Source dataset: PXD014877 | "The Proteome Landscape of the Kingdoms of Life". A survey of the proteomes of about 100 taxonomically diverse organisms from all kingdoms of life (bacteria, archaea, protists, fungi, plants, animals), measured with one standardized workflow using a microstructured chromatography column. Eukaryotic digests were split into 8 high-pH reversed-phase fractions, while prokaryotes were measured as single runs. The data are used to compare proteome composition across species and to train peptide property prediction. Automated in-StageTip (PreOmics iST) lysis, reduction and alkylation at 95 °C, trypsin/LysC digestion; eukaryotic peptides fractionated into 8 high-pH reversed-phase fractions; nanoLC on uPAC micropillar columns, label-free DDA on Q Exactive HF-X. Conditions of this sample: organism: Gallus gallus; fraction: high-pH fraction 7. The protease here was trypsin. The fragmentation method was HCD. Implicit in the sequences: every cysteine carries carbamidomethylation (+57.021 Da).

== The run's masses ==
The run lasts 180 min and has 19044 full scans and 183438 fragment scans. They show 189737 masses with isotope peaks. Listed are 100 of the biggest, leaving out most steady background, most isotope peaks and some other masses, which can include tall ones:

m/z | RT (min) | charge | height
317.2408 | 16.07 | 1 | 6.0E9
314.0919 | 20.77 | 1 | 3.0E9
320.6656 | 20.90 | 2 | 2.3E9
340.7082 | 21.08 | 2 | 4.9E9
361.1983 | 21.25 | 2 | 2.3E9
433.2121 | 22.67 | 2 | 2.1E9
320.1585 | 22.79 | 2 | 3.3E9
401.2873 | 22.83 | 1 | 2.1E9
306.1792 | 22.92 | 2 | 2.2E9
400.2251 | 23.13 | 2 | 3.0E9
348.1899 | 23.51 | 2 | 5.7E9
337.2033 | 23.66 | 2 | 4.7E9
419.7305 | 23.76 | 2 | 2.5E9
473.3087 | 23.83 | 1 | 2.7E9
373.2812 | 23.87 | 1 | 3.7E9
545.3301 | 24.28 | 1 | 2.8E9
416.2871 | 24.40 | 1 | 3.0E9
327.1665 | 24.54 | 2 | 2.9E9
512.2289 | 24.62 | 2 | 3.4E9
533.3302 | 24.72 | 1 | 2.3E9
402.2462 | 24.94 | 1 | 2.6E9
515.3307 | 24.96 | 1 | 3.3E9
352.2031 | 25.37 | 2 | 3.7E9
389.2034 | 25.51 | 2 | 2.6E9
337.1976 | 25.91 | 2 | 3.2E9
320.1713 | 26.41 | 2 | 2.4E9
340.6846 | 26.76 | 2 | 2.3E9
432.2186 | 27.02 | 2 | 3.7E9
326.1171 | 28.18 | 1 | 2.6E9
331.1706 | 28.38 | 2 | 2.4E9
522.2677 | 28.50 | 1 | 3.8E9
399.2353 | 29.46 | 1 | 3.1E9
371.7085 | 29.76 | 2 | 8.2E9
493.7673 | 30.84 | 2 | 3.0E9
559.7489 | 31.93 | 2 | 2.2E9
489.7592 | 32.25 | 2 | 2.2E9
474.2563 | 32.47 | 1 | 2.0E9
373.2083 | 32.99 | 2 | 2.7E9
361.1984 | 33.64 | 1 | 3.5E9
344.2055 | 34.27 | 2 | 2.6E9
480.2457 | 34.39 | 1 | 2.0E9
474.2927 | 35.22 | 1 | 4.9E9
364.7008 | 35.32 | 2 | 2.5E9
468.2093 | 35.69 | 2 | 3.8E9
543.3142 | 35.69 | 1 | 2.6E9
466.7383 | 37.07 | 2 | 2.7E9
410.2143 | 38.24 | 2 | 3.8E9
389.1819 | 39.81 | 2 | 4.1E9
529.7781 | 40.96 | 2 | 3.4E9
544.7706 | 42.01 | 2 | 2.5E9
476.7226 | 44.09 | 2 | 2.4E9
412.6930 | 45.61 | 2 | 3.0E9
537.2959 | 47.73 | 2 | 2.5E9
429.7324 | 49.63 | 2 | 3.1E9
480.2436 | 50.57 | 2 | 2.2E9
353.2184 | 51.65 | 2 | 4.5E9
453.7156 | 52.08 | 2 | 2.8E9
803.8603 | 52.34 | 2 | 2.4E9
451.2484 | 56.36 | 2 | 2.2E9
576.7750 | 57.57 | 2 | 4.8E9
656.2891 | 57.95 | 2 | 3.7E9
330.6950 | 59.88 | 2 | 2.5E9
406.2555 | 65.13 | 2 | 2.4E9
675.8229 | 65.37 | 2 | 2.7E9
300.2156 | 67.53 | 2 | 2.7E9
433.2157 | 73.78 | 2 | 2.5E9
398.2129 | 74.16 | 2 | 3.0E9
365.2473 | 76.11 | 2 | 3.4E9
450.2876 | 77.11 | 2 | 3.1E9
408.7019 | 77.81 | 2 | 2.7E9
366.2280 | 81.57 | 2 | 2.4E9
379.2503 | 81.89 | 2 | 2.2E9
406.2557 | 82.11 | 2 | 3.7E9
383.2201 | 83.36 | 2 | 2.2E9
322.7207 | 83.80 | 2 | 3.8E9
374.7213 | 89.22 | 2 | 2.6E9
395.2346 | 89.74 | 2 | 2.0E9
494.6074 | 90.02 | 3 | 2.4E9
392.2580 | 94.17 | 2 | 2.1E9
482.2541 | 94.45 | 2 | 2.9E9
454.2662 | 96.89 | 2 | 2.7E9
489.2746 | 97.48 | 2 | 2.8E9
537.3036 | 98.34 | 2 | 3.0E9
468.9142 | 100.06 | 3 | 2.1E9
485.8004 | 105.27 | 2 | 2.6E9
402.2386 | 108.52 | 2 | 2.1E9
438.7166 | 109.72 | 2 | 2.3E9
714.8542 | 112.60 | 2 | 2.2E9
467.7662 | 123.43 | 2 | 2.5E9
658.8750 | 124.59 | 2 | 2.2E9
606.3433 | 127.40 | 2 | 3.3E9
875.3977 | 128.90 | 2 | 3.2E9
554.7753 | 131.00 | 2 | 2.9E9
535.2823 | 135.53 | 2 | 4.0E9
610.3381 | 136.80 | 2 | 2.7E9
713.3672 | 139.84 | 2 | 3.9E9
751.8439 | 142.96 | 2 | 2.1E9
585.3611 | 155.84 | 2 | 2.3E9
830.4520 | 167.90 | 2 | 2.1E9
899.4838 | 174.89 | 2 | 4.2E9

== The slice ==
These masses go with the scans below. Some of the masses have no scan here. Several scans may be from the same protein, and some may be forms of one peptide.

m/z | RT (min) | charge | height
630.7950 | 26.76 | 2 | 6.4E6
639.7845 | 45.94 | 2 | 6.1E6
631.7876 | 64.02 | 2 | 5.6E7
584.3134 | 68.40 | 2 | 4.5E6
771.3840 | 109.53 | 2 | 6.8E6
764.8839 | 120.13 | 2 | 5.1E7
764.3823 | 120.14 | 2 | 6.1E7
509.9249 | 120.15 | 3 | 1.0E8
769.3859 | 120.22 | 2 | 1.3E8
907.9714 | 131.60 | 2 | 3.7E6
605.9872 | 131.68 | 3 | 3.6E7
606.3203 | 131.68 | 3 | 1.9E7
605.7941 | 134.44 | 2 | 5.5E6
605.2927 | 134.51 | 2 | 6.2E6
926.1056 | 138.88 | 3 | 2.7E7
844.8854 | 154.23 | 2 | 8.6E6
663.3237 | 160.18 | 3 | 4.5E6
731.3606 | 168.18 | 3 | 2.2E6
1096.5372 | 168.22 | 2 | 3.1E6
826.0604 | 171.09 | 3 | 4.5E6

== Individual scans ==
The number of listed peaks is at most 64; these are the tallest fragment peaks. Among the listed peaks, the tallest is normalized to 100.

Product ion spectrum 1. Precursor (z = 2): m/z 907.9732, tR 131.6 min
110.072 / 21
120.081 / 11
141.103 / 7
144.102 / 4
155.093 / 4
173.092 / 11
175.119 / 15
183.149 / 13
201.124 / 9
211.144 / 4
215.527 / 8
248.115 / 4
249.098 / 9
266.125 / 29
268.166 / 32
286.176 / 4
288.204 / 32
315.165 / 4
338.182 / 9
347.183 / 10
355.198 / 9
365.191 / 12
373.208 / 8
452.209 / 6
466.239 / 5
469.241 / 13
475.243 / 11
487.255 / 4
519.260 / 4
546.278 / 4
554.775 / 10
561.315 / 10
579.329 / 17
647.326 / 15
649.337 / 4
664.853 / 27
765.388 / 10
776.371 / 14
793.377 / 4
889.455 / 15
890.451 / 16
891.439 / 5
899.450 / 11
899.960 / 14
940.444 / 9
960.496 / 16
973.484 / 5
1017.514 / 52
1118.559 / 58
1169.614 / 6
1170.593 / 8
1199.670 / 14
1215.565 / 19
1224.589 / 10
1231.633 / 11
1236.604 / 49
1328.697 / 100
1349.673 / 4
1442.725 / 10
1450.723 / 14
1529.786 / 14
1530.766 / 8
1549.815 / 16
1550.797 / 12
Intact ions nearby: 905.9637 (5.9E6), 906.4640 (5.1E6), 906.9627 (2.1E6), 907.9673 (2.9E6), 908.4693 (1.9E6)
Candidates, best first:
1. ATISNPITGALETAHYR: secure, 99%
Ions assigned: 110.072 (immonium H), 173.092 (b(2)), 175.119 (y(1)), 183.149 (PI-CO internal), 201.124 (IS internal), 211.144 (PI internal), 268.166 (b(3)-H2O), 286.176 (b(3)), 315.165 (ISN internal), 338.182 (y(2)), 355.198 (b(4)-H2O), 373.208 (b(4)), 469.241 (b(5)-H2O), 475.243 (y(3)), 487.255 (b(5)), 546.278 (y(4)), 647.326 (y(5)), 664.853 (y(12)++), 765.388 (y(14)++), 776.371 (y(6)), 889.455 (y(7)), 890.451 (y(7) isotope), 960.496 (y(8)), 1017.514 (y(9)), 1118.559 (y(10)), 1231.633 (y(11)), 1328.697 (y(12)), 1442.725 (y(13)), 1529.786 (y(14))

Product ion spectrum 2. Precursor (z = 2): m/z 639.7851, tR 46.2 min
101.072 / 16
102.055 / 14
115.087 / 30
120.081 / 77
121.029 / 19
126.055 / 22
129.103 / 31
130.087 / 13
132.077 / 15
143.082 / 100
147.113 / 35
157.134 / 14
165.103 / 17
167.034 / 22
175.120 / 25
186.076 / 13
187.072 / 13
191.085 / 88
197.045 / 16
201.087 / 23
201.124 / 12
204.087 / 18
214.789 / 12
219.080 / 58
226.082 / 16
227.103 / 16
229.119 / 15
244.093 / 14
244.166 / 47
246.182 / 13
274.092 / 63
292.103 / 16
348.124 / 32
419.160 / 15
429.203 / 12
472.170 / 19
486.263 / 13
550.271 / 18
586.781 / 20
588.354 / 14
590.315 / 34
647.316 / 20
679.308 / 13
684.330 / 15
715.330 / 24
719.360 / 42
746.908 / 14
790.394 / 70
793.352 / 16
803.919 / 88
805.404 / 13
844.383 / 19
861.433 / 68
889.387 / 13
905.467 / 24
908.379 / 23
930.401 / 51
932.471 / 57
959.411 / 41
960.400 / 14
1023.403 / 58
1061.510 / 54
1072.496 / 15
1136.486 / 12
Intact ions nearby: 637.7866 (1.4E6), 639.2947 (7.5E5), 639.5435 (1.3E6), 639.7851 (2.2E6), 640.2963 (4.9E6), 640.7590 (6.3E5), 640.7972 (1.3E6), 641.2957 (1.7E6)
Candidates, best first:
1. AALDDNEEVM(ox)R: secure, 99%
Ions assigned: 102.055 (immonium E), 115.087 (a(2)), 143.082 (b(2)), 175.120 (y(1)), 550.271 (y(4)), 679.308 (y(5)), 793.352 (y(6)), 844.383 (y(7)-CH4SO), 908.379 (y(7)), 959.411 (y(8)-CH4SO), 1023.403 (y(8)), 1072.496 (y(9)-CH4SO), 1136.486 (y(9))

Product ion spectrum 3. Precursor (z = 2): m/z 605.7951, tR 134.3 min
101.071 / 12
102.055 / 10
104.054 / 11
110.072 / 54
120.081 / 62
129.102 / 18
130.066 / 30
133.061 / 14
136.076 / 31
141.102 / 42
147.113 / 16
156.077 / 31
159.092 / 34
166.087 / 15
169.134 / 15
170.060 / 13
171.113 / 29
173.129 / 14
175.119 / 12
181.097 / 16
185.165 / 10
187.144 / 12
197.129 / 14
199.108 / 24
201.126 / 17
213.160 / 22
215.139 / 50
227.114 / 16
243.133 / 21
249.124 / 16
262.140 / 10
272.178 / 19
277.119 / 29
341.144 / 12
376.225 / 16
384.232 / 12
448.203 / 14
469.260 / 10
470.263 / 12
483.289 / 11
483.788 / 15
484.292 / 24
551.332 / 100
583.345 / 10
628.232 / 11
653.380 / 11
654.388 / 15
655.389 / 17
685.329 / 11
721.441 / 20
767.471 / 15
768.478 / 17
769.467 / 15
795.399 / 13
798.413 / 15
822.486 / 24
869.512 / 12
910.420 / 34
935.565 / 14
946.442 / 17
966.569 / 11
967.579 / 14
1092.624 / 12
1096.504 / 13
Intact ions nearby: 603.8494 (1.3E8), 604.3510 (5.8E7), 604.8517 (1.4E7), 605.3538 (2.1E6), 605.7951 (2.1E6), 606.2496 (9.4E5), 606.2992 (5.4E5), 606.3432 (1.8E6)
Candidates, best first:
1. IWDSLFADDK as its M+1 isotope: probable, 90%
Ions assigned: 120.081 (immonium F), 129.102 (y(1)-H2O), 147.113 (y(1)), 159.092 (immonium W), 262.140 (y(2)), 272.178 (a(2)), 448.203 (y(4)), 795.399 (y(7)), 910.420 (y(8)), 1096.504 (y(9))

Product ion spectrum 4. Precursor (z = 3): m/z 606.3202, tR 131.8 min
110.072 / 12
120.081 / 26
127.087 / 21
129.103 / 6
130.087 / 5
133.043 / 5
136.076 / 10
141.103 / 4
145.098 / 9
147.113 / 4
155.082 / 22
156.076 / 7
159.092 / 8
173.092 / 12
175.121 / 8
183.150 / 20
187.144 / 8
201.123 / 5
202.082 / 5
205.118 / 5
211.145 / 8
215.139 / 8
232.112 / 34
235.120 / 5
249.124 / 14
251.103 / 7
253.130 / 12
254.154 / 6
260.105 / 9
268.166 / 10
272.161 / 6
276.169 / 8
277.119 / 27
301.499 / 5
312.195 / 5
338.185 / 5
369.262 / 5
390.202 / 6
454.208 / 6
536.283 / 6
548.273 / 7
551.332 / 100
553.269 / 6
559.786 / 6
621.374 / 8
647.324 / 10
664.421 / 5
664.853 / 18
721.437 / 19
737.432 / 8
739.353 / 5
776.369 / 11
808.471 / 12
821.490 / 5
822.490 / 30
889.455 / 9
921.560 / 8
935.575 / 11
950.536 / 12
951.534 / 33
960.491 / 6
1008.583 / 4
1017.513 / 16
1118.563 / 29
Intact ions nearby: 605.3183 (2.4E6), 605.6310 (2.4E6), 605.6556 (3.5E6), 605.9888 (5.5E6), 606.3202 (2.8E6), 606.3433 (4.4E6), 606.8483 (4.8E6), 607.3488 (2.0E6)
Candidates, best first:
1. ATISNPITGALETAHYR as its M+2 isotope: secure, 99%
Ions assigned: 110.072 (immonium H), 136.076 (immonium Y), 145.098 (a(2)), 155.082 (b(2)-H2O), 173.092 (b(2)), 175.121 (y(1)), 268.166 (b(3)-H2O), 272.161 (ITG internal), 312.195 (PIT internal), 338.185 (y(2)), 559.786 (y(10)++), 647.324 (y(5)), 664.853 (y(12)++), 776.369 (y(6)), 889.455 (y(7)), 960.491 (y(8)), 1017.513 (y(9)), 1118.563 (y(10))

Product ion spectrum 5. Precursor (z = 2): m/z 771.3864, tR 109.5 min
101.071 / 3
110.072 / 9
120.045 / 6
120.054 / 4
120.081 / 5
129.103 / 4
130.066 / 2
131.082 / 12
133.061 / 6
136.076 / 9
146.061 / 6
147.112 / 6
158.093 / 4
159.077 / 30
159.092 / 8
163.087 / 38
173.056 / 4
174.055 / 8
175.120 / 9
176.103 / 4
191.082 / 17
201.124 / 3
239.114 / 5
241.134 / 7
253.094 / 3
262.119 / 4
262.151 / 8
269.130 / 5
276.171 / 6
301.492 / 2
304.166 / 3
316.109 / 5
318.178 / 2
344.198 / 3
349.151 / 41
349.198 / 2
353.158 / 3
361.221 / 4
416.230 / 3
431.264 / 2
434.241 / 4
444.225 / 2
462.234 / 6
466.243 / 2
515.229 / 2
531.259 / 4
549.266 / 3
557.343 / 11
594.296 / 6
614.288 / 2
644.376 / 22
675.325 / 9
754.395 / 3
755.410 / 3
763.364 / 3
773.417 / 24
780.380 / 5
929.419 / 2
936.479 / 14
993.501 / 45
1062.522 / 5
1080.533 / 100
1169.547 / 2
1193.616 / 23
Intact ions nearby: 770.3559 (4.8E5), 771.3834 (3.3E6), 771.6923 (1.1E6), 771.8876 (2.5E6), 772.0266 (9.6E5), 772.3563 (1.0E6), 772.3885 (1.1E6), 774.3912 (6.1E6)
Candidates, best first:
1. SAW(kyn)LSGYESPVVSR: probable, 90%
Ions assigned: 131.082 (a(2)), 136.076 (immonium Y), 158.093 (y(1)-NH3), 159.077 (b(2)), 159.092 (immonium W), 175.120 (y(1)), 201.124 (LS internal), 262.119 (AW(kyn) internal), 262.151 (y(2)), 276.171 (W(kyn)L-CO internal), 304.166 (W(kyn)L internal), 344.198 (y(3)-NH3), 349.151 (b(3)), 361.221 (y(3)), 434.241 (a(4)), 444.225 (b(4)-H2O), 462.234 (b(4)), 531.259 (b(5)-H2O), 549.266 (b(5)), 557.343 (y(5)), 644.376 (y(6)), 755.410 (y(7)-H2O), 773.417 (y(7)), 936.479 (y(8)), 993.501 (y(9)), 1062.522 (y(10)-H2O), 1080.533 (y(10)), 1193.616 (y(11))

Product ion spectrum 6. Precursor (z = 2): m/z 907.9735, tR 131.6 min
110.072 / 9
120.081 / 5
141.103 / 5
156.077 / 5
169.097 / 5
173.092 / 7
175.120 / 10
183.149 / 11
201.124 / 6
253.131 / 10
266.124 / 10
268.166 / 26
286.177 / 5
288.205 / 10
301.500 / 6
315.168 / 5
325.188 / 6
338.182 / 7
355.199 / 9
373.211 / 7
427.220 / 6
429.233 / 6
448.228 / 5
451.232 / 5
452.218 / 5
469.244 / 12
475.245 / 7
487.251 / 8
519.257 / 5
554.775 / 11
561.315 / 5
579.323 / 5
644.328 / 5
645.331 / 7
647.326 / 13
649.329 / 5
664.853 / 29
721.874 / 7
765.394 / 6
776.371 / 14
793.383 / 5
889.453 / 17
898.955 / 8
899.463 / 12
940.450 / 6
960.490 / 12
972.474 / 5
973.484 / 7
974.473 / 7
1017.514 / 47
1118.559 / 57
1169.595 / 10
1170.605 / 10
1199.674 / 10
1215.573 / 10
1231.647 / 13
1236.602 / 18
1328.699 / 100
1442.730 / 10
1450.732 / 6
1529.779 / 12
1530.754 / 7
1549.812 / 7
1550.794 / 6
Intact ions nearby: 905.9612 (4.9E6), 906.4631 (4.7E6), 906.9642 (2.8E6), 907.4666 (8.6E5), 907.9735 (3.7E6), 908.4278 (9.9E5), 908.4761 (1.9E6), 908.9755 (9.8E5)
Same precursor as scan 1 and at about the same time. Recurring here: that scan's y(9), y(10), y(11), y(12), y(12)++, y(13), y(14) and y(14)++.
Candidates, best first:
1. ATISNPITGALETAHYR: secure, 99%
Ions assigned: 110.072 (immonium H), 173.092 (b(2)), 175.120 (y(1)), 201.124 (IS internal), 268.166 (b(3)-H2O), 286.177 (b(3)), 315.168 (ISN internal), 325.188 (NPI internal), 338.182 (y(2)), 355.199 (b(4)-H2O), 373.211 (b(4)), 469.244 (b(5)-H2O), 475.245 (y(3)), 487.251 (b(5)), 647.326 (y(5)), 664.853 (y(12)++), 721.874 (y(13)++), 765.394 (y(14)++), 776.371 (y(6)), 889.453 (y(7)), 899.463 (parent-NH3++), 960.490 (y(8)), 1017.514 (y(9)), 1118.559 (y(10)), 1231.647 (y(11)), 1328.699 (y(12)), 1442.730 (y(13)), 1529.779 (y(14))

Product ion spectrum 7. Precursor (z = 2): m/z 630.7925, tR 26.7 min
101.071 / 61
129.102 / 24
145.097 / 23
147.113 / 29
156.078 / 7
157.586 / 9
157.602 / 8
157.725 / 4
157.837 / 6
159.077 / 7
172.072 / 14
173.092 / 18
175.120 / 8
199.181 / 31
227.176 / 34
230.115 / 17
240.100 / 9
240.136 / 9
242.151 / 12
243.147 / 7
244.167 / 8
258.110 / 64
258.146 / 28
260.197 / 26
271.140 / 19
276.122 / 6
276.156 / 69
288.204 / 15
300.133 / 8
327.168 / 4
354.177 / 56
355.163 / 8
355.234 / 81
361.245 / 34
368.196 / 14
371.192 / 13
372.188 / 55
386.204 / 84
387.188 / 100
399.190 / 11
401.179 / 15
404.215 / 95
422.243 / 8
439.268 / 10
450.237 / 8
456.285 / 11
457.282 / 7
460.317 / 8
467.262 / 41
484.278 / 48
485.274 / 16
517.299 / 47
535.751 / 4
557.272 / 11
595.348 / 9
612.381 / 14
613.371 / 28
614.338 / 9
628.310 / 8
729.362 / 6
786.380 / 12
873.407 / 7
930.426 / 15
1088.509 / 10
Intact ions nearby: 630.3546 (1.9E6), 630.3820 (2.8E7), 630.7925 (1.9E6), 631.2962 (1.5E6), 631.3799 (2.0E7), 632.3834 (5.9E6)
Candidates, best first:
1. TAGTGSGTAGVTSGH: probable, 90%
Ions assigned: 145.097 (a(2)), 156.078 (y(1)), 173.092 (b(2)), 230.115 (b(3)), 300.133 (y(3)), 401.179 (y(4)), 535.751 (y(13)-H2O++), 557.272 (y(6)), 628.310 (y(7)), 729.362 (y(8)), 786.380 (y(9)), 873.407 (y(10)), 930.426 (y(11)), 1088.509 (y(13))

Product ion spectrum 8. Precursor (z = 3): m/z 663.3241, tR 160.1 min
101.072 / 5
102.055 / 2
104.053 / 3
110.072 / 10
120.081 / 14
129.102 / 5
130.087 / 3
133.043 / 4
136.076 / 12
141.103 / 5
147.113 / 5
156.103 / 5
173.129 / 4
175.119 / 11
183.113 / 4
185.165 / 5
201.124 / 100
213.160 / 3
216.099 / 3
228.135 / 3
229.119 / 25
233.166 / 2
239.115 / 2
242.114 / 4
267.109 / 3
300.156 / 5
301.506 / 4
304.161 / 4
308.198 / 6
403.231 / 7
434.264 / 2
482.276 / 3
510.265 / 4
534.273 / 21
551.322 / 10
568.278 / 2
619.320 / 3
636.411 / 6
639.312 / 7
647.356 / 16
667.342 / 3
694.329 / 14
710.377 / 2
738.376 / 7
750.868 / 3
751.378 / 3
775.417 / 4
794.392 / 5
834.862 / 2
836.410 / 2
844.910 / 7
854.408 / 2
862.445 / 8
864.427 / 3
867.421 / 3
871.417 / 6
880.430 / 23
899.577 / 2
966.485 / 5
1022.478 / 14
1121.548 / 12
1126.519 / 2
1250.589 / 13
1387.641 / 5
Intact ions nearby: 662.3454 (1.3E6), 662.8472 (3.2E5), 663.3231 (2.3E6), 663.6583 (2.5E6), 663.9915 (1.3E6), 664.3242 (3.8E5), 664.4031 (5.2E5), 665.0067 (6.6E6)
Candidates, best first:
1. DIATSLHEVCSQIMVER: secure, 99%
Ions assigned: 101.072 (immonium Q), 102.055 (immonium E), 104.053 (immonium M), 110.072 (immonium H), 133.043 (immonium C(cam)), 175.119 (y(1)), 201.124 (a(2)), 216.099 (SQ internal), 229.119 (b(2)), 239.115 (HE-CO internal), 267.109 (HE internal), 300.156 (b(3)), 304.161 (y(2)), 403.231 (y(3)), 534.273 (y(4)), 647.356 (y(5)), 694.329 (y(11)++), 738.376 (b(7)), 750.868 (y(12)++), 775.417 (y(6)), 794.392 (y(13)++), 844.910 (y(14)++), 862.445 (y(7)), 867.421 (b(8)), 871.417 (y(15)-H2O++), 880.430 (y(15)++), 966.485 (b(9)), 1022.478 (y(8)), 1121.548 (y(9)), 1126.519 (b(10)), 1250.589 (y(10)), 1387.641 (y(11))

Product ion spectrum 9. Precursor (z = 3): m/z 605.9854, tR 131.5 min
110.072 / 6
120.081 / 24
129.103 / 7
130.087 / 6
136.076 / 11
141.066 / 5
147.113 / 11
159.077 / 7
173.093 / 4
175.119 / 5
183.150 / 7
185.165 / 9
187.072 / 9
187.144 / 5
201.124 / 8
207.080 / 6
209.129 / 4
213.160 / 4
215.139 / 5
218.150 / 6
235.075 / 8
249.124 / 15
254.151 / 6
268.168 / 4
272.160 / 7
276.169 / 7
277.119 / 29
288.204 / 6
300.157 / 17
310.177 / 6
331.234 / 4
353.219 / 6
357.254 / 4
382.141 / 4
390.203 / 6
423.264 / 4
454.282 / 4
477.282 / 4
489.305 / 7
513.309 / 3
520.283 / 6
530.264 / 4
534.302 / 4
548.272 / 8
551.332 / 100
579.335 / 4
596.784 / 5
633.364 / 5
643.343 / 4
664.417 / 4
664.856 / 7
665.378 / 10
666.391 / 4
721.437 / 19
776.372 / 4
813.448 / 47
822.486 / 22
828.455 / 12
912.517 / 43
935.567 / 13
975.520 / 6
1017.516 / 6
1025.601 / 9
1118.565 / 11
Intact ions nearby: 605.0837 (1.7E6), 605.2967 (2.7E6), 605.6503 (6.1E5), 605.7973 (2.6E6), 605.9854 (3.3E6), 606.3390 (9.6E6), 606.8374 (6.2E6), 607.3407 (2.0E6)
Candidates, best first:
1. ATISNPITGALETAHYR as its M+1 isotope: favoured, 70%
2. something unlisted: outside chance, 30%
Ions assigned: 110.072 (immonium H), 136.076 (immonium Y), 173.093 (b(2)), 175.119 (y(1)), 268.168 (b(3)-H2O), 664.856 (y(12)++), 776.372 (y(6)), 1017.516 (y(9)), 1118.565 (y(10))

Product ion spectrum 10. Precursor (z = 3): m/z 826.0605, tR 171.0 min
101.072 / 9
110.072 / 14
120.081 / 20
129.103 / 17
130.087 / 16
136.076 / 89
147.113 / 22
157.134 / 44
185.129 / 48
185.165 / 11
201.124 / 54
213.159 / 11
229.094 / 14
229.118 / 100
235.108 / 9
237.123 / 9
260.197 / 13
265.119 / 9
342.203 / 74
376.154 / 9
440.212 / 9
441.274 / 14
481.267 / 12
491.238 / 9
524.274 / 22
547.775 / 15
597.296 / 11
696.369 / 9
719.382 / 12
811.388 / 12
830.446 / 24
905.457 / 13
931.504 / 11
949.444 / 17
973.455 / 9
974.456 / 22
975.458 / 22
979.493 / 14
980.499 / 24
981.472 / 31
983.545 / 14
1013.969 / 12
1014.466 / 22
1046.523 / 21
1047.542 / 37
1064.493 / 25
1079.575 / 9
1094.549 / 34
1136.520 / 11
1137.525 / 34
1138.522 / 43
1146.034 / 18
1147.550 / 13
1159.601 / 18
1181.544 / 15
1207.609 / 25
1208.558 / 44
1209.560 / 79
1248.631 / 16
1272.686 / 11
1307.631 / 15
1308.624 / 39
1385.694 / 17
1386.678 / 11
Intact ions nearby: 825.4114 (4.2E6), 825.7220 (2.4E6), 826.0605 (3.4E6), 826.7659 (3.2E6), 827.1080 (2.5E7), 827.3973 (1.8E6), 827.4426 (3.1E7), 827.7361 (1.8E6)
Candidates, best first:
1. IAYTEADYYHTELWMEQALK as its M+1 isotope: secure, 99%
Ions assigned: 101.072 (immonium Q), 110.072 (immonium H), 129.103 (y(1)-H2O), 130.087 (y(1)-NH3), 136.076 (immonium Y), 147.113 (y(1)), 157.134 (a(2)), 185.129 (b(2)), 260.197 (y(2)), 719.382 (y(6)), 905.457 (y(7)), 949.444 (y(15)++), 1013.969 (y(16)++), 1014.466 (y(16)++ isotope), 1064.493 (y(17)++), 1146.034 (y(18)++), 1181.544 (y(19)++), 1248.631 (y(10)), 1385.694 (y(11))

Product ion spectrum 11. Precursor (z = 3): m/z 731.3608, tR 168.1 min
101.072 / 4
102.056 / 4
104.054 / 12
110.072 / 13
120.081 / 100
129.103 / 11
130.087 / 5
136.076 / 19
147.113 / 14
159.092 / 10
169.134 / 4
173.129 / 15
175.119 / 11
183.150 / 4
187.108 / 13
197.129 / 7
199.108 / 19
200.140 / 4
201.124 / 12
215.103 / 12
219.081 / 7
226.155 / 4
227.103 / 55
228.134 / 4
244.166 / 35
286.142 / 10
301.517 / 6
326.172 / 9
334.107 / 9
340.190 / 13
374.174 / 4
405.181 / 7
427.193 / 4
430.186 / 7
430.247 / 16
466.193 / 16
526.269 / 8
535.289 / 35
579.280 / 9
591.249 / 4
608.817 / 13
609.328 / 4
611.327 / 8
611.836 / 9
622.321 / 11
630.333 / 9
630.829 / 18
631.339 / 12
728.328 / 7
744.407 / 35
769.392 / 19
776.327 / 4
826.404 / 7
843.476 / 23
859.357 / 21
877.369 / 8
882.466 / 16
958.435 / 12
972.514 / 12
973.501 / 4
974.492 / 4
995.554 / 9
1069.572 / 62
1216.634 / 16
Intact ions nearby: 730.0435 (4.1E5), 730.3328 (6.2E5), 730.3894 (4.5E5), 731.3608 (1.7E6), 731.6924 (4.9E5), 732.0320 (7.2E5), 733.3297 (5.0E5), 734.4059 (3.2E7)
Candidates, best first:
1. MSDVSAGGATVFPEVGASVWPK: secure, 99%
Ions assigned: 102.056 (immonium E), 104.054 (immonium M), 120.081 (immonium F), 129.103 (y(1)-H2O), 130.087 (y(1)-NH3), 147.113 (y(1)), 159.092 (immonium W), 173.129 (TV-CO internal), 187.108 (VS internal), 199.108 (PE-CO internal), 201.124 (TV internal), 215.103 (DV internal), 219.081 (b(2)), 226.155 (y(2)-H2O), 227.103 (PE internal), 228.134 (VGA internal), 244.166 (y(2)), 286.142 (EVG internal), 326.172 (PEV internal), 334.107 (b(3)), 374.174 (FPE internal), 430.247 (y(3)), 535.289 (y(10)++), 591.249 (b(6)), 608.817 (y(11)++), 744.407 (y(7)), 776.327 (b(9)), 843.476 (y(8)), 859.357 (b(10)-H2O), 877.369 (b(10)), 958.435 (b(11)-H2O), 972.514 (y(9)), 1069.572 (y(10)), 1216.634 (y(11))

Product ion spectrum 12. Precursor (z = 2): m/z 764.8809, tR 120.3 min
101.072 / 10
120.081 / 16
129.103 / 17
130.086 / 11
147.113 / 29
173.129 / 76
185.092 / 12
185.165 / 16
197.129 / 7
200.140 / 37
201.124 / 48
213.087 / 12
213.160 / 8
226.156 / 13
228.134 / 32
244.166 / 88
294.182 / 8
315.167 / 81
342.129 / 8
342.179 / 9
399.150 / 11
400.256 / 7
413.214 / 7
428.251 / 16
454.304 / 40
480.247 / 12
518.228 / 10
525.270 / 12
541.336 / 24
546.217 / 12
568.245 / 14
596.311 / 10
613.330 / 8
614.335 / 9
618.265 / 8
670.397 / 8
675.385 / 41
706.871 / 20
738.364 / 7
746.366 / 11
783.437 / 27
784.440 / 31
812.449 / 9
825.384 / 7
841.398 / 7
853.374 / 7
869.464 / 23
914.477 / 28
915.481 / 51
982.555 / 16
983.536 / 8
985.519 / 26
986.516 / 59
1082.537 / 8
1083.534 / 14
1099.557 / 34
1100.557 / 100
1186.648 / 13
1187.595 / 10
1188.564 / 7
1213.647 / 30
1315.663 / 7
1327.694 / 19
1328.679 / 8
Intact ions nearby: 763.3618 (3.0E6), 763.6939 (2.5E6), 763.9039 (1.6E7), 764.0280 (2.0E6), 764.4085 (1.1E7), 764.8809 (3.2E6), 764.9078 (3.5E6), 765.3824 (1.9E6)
Candidates, best first:
1. DPEGFLGHPVNAFK as its M+1 isotope: secure, 99%
Ions assigned: 120.081 (immonium F), 129.103 (y(1)-H2O), 130.086 (y(1)-NH3), 147.113 (y(1)), 185.092 (a(2)), 213.087 (b(2)), 294.182 (y(2)), 342.129 (b(3)), 399.150 (b(4)), 518.228 (a(5)), 546.217 (b(5)), 675.385 (y(6)), 706.871 (y(13)++), 812.449 (y(7)), 853.374 (b(8)), 869.464 (y(8)), 982.555 (y(9)), 1186.648 (y(11)), 1315.663 (y(12))

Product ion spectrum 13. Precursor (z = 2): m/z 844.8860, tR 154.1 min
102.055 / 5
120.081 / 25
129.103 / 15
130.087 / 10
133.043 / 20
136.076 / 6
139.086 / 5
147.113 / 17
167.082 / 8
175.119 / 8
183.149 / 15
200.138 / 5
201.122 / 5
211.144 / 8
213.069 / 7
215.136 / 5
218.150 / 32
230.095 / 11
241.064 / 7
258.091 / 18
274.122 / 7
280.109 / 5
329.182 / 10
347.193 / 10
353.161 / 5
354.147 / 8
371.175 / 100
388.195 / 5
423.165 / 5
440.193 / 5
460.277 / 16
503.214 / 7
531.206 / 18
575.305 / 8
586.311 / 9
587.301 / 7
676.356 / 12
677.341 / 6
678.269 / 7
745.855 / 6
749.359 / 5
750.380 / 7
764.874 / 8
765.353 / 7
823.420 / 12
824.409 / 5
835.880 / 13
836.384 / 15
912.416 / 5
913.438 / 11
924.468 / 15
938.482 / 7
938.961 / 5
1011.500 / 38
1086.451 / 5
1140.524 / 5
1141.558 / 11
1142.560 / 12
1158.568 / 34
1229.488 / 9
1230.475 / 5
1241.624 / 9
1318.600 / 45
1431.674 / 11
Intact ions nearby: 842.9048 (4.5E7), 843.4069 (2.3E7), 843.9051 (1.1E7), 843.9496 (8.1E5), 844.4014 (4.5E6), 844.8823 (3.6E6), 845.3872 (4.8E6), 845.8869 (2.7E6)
Candidates, best first:
1. CPICFSTFTDLEAK: secure, 99%
Ions assigned: 102.055 (immonium E), 120.081 (immonium F), 129.103 (y(1)-H2O), 130.087 (y(1)-NH3), 133.043 (a(1)), 147.113 (y(1)), 183.149 (PI-CO internal), 200.138 (y(2)-H2O), 201.122 (y(2)-NH3), 211.144 (PI internal), 218.150 (y(2)), 230.095 (a(2)), 258.091 (b(2)), 274.122 (IC internal), 329.182 (y(3)-H2O), 347.193 (y(3)), 353.161 (b(3)-H2O), 371.175 (b(3)), 460.277 (y(4)), 503.214 (a(4)), 531.206 (b(4)), 575.305 (y(5)), 676.356 (y(6)), 678.269 (b(5)), 764.874 (y(13)++), 823.420 (y(7)), 835.880 (parent-H2O++), 836.384 (parent-H2O++ isotope), 924.468 (y(8)), 1011.500 (y(9)), 1158.568 (y(10)), 1229.488 (b(10)), 1318.600 (y(11)), 1431.674 (y(12))

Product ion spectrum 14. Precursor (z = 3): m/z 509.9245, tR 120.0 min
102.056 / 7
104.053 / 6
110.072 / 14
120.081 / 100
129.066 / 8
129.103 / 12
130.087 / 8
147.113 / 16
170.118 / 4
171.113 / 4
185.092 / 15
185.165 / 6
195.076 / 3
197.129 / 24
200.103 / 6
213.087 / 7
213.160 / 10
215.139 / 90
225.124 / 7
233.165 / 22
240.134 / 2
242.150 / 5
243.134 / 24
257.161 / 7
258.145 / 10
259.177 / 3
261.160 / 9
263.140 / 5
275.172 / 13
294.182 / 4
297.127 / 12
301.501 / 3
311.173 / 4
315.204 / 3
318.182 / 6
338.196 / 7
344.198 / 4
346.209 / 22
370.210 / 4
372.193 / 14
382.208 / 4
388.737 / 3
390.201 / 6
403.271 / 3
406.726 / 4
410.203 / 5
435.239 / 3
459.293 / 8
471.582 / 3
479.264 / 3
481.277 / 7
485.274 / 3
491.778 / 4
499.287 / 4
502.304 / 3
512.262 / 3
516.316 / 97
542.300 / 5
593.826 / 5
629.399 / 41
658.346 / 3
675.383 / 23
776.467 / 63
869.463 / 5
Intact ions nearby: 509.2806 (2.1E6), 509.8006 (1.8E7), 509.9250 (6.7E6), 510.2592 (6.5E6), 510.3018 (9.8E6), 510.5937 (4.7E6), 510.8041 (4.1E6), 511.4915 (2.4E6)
Candidates, best first:
1. DPEGFLGHPVNAFK: secure, 99%
Ions assigned: 102.056 (immonium E), 110.072 (immonium H), 120.081 (immonium F), 129.103 (y(1)-H2O), 130.087 (y(1)-NH3), 147.113 (y(1)), 185.092 (a(2)), 195.076 (b(2)-H2O), 213.087 (b(2)), 240.134 (y(4)++), 294.182 (y(2)), 311.173 (PVN internal), 318.182 (GFL internal), 338.196 (y(6)++), 382.208 (PVNA internal), 406.726 (y(7)++), 435.239 (y(8)++), 471.582 (y(13)+++), 479.264 (y(4)), 491.778 (y(9)++), 593.826 (y(11)++), 658.346 (y(12)++), 675.383 (y(6)), 869.463 (y(8))
Probably co-isolated: EIFLGLAQK (2+, m/z 509.80): 243.134 (b(2)), 275.172 (y(2)), 346.209 (y(3)), 390.201 (b(3)), 459.293 (y(4)), 516.316 (y(5)), 629.399 (y(6)), 776.467 (y(7))

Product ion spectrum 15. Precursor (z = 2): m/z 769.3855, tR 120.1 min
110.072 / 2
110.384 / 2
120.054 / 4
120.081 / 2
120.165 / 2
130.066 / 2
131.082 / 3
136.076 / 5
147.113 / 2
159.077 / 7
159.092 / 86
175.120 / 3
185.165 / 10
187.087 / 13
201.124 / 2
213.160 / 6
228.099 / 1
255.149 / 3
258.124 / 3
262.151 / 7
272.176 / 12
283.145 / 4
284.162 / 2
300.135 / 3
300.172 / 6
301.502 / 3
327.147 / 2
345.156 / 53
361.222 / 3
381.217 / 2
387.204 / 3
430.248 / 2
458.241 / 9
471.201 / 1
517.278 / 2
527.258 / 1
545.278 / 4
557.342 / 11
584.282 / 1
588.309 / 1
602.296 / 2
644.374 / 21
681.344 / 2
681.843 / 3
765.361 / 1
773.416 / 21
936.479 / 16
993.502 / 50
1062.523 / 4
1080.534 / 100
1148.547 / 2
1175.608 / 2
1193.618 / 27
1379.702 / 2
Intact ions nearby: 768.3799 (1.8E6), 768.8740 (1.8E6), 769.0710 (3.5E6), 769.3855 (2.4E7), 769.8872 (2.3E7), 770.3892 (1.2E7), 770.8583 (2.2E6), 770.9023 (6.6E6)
Compared with scan 5, the neutral mass is about 4.00 Da lighter. The peaks in common include that scan's y(3), y(5), y(6), y(7), y(8), y(9), y(10) and y(11). Shifted by that mass: that scan's b(3) to 345.156, b(4) to 458.241, b(5) to 545.278.
Candidates, best first:
1. SAWLSGYESPVVSR: secure, 99%
Ions assigned: 131.082 (a(2)), 136.076 (immonium Y), 159.077 (b(2)), 159.092 (immonium W), 175.120 (y(1)), 201.124 (LS internal), 258.124 (AW internal), 262.151 (y(2)), 272.176 (WL-CO internal), 284.162 (SPV internal), 300.172 (WL internal), 327.147 (b(3)-H2O), 345.156 (b(3)), 361.222 (y(3)), 387.204 (WLS internal), 430.248 (a(4)), 458.241 (b(4)), 517.278 (a(5)), 527.258 (b(5)-H2O), 545.278 (b(5)), 557.342 (y(5)), 584.282 (b(6)-H2O), 588.309 (y(11)-H2O++), 602.296 (b(6)), 644.374 (y(6)), 681.344 (y(12)-H2O++), 681.843 (y(12)-NH3++), 765.361 (b(7)), 773.416 (y(7)), 936.479 (y(8)), 993.502 (y(9)), 1062.523 (y(10)-H2O), 1080.534 (y(10)), 1175.608 (y(11)-H2O), 1193.618 (y(11)), 1379.702 (y(12))

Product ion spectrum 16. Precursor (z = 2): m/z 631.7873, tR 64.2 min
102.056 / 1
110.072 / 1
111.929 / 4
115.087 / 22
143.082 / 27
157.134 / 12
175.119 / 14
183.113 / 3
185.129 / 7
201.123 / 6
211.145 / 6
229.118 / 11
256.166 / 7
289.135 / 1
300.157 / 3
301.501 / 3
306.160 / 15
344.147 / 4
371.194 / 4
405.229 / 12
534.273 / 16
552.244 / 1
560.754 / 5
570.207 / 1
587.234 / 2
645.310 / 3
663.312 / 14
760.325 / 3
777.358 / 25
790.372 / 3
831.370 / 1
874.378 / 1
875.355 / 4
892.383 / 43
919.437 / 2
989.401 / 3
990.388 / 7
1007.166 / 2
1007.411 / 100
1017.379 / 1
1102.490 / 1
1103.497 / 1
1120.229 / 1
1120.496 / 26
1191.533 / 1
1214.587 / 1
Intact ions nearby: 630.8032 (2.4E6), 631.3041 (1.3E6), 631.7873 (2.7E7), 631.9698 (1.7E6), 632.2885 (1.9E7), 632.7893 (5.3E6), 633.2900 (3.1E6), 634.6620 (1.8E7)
Compared with scan 2, this peptide measures about 16.00 Da lighter. Shared peaks include that scan's b(2) and y(1). Shifted by that mass: scan 2's y(4) to 534.273, y(5) to 663.312, y(6) to 777.358, y(7) to 892.383, y(8) to 1007.411.
Candidates, best first:
1. AALDDNEEVMR: secure, 99%
Ions assigned: 102.056 (immonium E), 115.087 (a(2)), 143.082 (b(2)), 157.134 (AL-CO internal), 175.119 (y(1)), 185.129 (AL internal), 201.123 (LD-CO internal), 229.118 (LD internal), 256.166 (b(3)), 289.135 (y(2)-NH3), 300.157 (ALD internal), 306.160 (y(2)), 344.147 (LDD internal), 371.194 (b(4)), 405.229 (y(3)), 534.273 (y(4)), 560.754 (y(9)++), 645.310 (y(5)-H2O), 663.312 (y(5)), 760.325 (y(6)-NH3), 777.358 (y(6)), 874.378 (y(7)-H2O), 875.355 (y(7)-NH3), 892.383 (y(7)), 989.401 (y(8)-H2O), 990.388 (y(8)-NH3), 1007.411 (y(8)), 1102.490 (y(9)-H2O), 1103.497 (y(9)-H2O isotope), 1120.496 (y(9)), 1191.533 (y(10))

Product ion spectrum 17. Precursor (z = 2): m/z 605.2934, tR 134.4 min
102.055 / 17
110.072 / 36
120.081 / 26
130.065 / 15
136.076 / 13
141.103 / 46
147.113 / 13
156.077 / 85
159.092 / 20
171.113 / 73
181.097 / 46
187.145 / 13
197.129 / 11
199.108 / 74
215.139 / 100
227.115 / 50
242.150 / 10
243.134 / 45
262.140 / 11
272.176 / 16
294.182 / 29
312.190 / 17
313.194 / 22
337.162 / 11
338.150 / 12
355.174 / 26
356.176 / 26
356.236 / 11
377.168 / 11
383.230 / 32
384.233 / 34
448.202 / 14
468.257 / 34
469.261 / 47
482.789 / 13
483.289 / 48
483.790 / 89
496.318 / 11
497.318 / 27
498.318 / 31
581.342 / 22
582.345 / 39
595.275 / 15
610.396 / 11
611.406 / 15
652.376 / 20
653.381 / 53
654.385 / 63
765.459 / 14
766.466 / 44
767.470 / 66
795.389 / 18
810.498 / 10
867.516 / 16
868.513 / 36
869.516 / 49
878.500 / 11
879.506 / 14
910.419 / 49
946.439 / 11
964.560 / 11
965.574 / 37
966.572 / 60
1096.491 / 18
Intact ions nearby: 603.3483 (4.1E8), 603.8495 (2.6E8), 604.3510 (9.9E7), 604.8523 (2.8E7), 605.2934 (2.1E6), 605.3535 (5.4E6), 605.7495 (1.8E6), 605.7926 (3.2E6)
Candidates, best first:
1. IWDSLFADDK: probable, 90%
Ions assigned: 120.081 (immonium F), 147.113 (y(1)), 159.092 (immonium W), 262.140 (y(2)), 272.176 (a(2)), 377.168 (y(3)), 448.202 (y(4)), 595.275 (y(5)), 795.389 (y(7)), 910.419 (y(8)), 1096.491 (y(9))

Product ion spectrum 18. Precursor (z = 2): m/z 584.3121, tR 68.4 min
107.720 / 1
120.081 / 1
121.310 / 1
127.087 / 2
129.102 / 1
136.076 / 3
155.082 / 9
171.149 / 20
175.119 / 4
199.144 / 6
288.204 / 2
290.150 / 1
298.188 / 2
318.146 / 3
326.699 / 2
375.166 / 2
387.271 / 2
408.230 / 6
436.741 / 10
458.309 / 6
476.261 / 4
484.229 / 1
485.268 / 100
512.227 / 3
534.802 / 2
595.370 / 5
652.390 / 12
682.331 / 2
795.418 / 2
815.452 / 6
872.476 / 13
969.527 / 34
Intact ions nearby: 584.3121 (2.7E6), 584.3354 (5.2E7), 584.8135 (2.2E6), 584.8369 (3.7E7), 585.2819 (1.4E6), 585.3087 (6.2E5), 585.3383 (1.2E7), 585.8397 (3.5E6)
Candidates, best first:
1. ATM(ox)FGSVAVIR: favoured, 75%
2. something unlisted: outside chance, 25%
Ions assigned: 120.081 (immonium F), 155.082 (b(2)-H2O), 175.119 (y(1)), 288.204 (y(2)), 387.271 (y(3)), 458.309 (y(4))

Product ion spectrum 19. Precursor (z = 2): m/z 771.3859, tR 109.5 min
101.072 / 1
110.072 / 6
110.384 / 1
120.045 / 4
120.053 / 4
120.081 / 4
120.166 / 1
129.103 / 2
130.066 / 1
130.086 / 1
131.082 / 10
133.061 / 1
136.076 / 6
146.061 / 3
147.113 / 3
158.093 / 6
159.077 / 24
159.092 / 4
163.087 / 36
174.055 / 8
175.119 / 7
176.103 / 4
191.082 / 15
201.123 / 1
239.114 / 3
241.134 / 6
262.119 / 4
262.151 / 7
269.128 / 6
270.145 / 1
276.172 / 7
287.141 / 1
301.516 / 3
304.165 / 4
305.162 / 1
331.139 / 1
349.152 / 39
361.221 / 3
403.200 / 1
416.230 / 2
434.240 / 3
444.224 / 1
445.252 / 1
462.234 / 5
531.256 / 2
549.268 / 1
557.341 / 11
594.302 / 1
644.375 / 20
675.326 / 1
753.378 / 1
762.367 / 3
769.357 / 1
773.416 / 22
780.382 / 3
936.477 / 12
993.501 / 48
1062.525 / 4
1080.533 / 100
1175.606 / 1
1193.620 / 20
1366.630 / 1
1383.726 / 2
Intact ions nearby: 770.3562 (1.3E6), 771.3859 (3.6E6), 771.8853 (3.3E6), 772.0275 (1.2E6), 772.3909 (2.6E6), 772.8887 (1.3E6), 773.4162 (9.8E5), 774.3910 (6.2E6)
The same precursor as scan 5 and at about the same time. Shared peaks include that scan's y(3), y(5), y(6), y(7), y(8), y(9), y(10) and y(11).
Candidates, best first:
1. SAW(kyn)LSGYESPVVSR: probable, 90%
Ions assigned: 131.082 (a(2)), 136.076 (immonium Y), 158.093 (y(1)-NH3), 159.077 (b(2)), 159.092 (immonium W), 175.119 (y(1)), 201.123 (LS internal), 262.119 (AW(kyn) internal), 262.151 (y(2)), 276.172 (W(kyn)L-CO internal), 304.165 (W(kyn)L internal), 331.139 (b(3)-H2O), 349.152 (b(3)), 361.221 (y(3)), 434.240 (a(4)), 444.224 (b(4)-H2O), 462.234 (b(4)), 531.256 (b(5)-H2O), 549.268 (b(5)), 557.341 (y(5)), 644.375 (y(6)), 769.357 (b(7)), 773.416 (y(7)), 936.477 (y(8)), 993.501 (y(9)), 1062.525 (y(10)-H2O), 1080.533 (y(10)), 1175.606 (y(11)-H2O), 1193.620 (y(11))

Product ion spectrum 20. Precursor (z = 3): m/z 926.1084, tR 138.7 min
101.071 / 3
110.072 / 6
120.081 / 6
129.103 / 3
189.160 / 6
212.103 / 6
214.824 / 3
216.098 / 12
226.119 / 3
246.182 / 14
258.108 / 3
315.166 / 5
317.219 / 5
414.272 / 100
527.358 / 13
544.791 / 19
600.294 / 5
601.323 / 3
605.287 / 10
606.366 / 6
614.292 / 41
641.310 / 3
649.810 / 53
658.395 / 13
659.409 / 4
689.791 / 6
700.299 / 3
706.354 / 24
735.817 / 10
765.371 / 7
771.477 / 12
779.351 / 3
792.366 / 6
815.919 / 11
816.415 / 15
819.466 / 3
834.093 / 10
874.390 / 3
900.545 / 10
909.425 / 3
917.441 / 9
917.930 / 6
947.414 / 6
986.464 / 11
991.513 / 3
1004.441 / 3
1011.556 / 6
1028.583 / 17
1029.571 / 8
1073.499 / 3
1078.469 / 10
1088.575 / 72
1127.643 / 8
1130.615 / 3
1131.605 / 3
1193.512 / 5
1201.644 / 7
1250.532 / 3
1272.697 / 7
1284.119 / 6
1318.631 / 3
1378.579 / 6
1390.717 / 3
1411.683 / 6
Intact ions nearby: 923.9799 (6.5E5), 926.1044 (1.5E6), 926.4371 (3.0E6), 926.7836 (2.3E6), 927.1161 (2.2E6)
Candidates, best first: not identified

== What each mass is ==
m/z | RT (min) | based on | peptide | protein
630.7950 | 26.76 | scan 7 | TAGTGSGTAGVTSGH | GTF2E1
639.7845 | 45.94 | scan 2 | AALDDNEEVM(ox)R | GTF2E1
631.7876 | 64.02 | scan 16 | AALDDNEEVMR | GTF2E1
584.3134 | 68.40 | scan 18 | ATM(ox)FGSVAVIR (uncertain) | -
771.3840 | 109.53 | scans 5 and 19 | SAW(kyn)LSGYESPVVSR | P4HA1
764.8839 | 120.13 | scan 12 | DPEGFLGHPVNAFK as its M+1 isotope | P4HA1
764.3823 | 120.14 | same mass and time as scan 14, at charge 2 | DPEGFLGHPVNAFK | P4HA1
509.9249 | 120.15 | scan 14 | DPEGFLGHPVNAFK | P4HA1
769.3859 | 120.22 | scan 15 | SAWLSGYESPVVSR | P4HA1
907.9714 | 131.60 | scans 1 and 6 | ATISNPITGALETAHYR | P4HA1
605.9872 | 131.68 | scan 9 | ATISNPITGALETAHYR as its M+1 isotope (uncertain) | P4HA1, if the peptide is right
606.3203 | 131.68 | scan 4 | ATISNPITGALETAHYR as its M+2 isotope | P4HA1
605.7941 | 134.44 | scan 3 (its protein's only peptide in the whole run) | IWDSLFADDK as its M+1 isotope | TBC1D13 (rests on one peptide)
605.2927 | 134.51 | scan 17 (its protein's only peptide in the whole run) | IWDSLFADDK | TBC1D13 (rests on one peptide)
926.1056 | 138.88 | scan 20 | unlabelled | -
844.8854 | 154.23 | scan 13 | CPICFSTFTDLEAK | GTF2E1
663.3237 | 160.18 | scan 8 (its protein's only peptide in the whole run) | DIATSLHEVCSQIMVER | APBB1 (rests on one peptide)
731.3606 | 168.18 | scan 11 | MSDVSAGGATVFPEVGASVWPK | P4HA1
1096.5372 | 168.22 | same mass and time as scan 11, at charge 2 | MSDVSAGGATVFPEVGASVWPK | P4HA1
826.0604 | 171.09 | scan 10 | IAYTEADYYHTELWMEQALK as its M+1 isotope | P4HA1

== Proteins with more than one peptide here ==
- Scans 1, 4, 5, 6, 10, 11, 12, 14, 15 and 19: 5 peptides of Prolyl 4-hydroxylase subunit alpha-1 (P4HA1, A0A8V0ZJ29). These scans cover residues 77-90, 177-196, 365-381, 385-398 and 459-480 of its 536 residues. Scan 9 may belong here too.
- Scans 2, 7, 13 and 16: 3 peptides of General transcription factor IIE subunit 1 (GTF2E1, A0A8V0ZVP5). These scans cover residues 129-142, 221-235 and 314-324 of its 441 residues.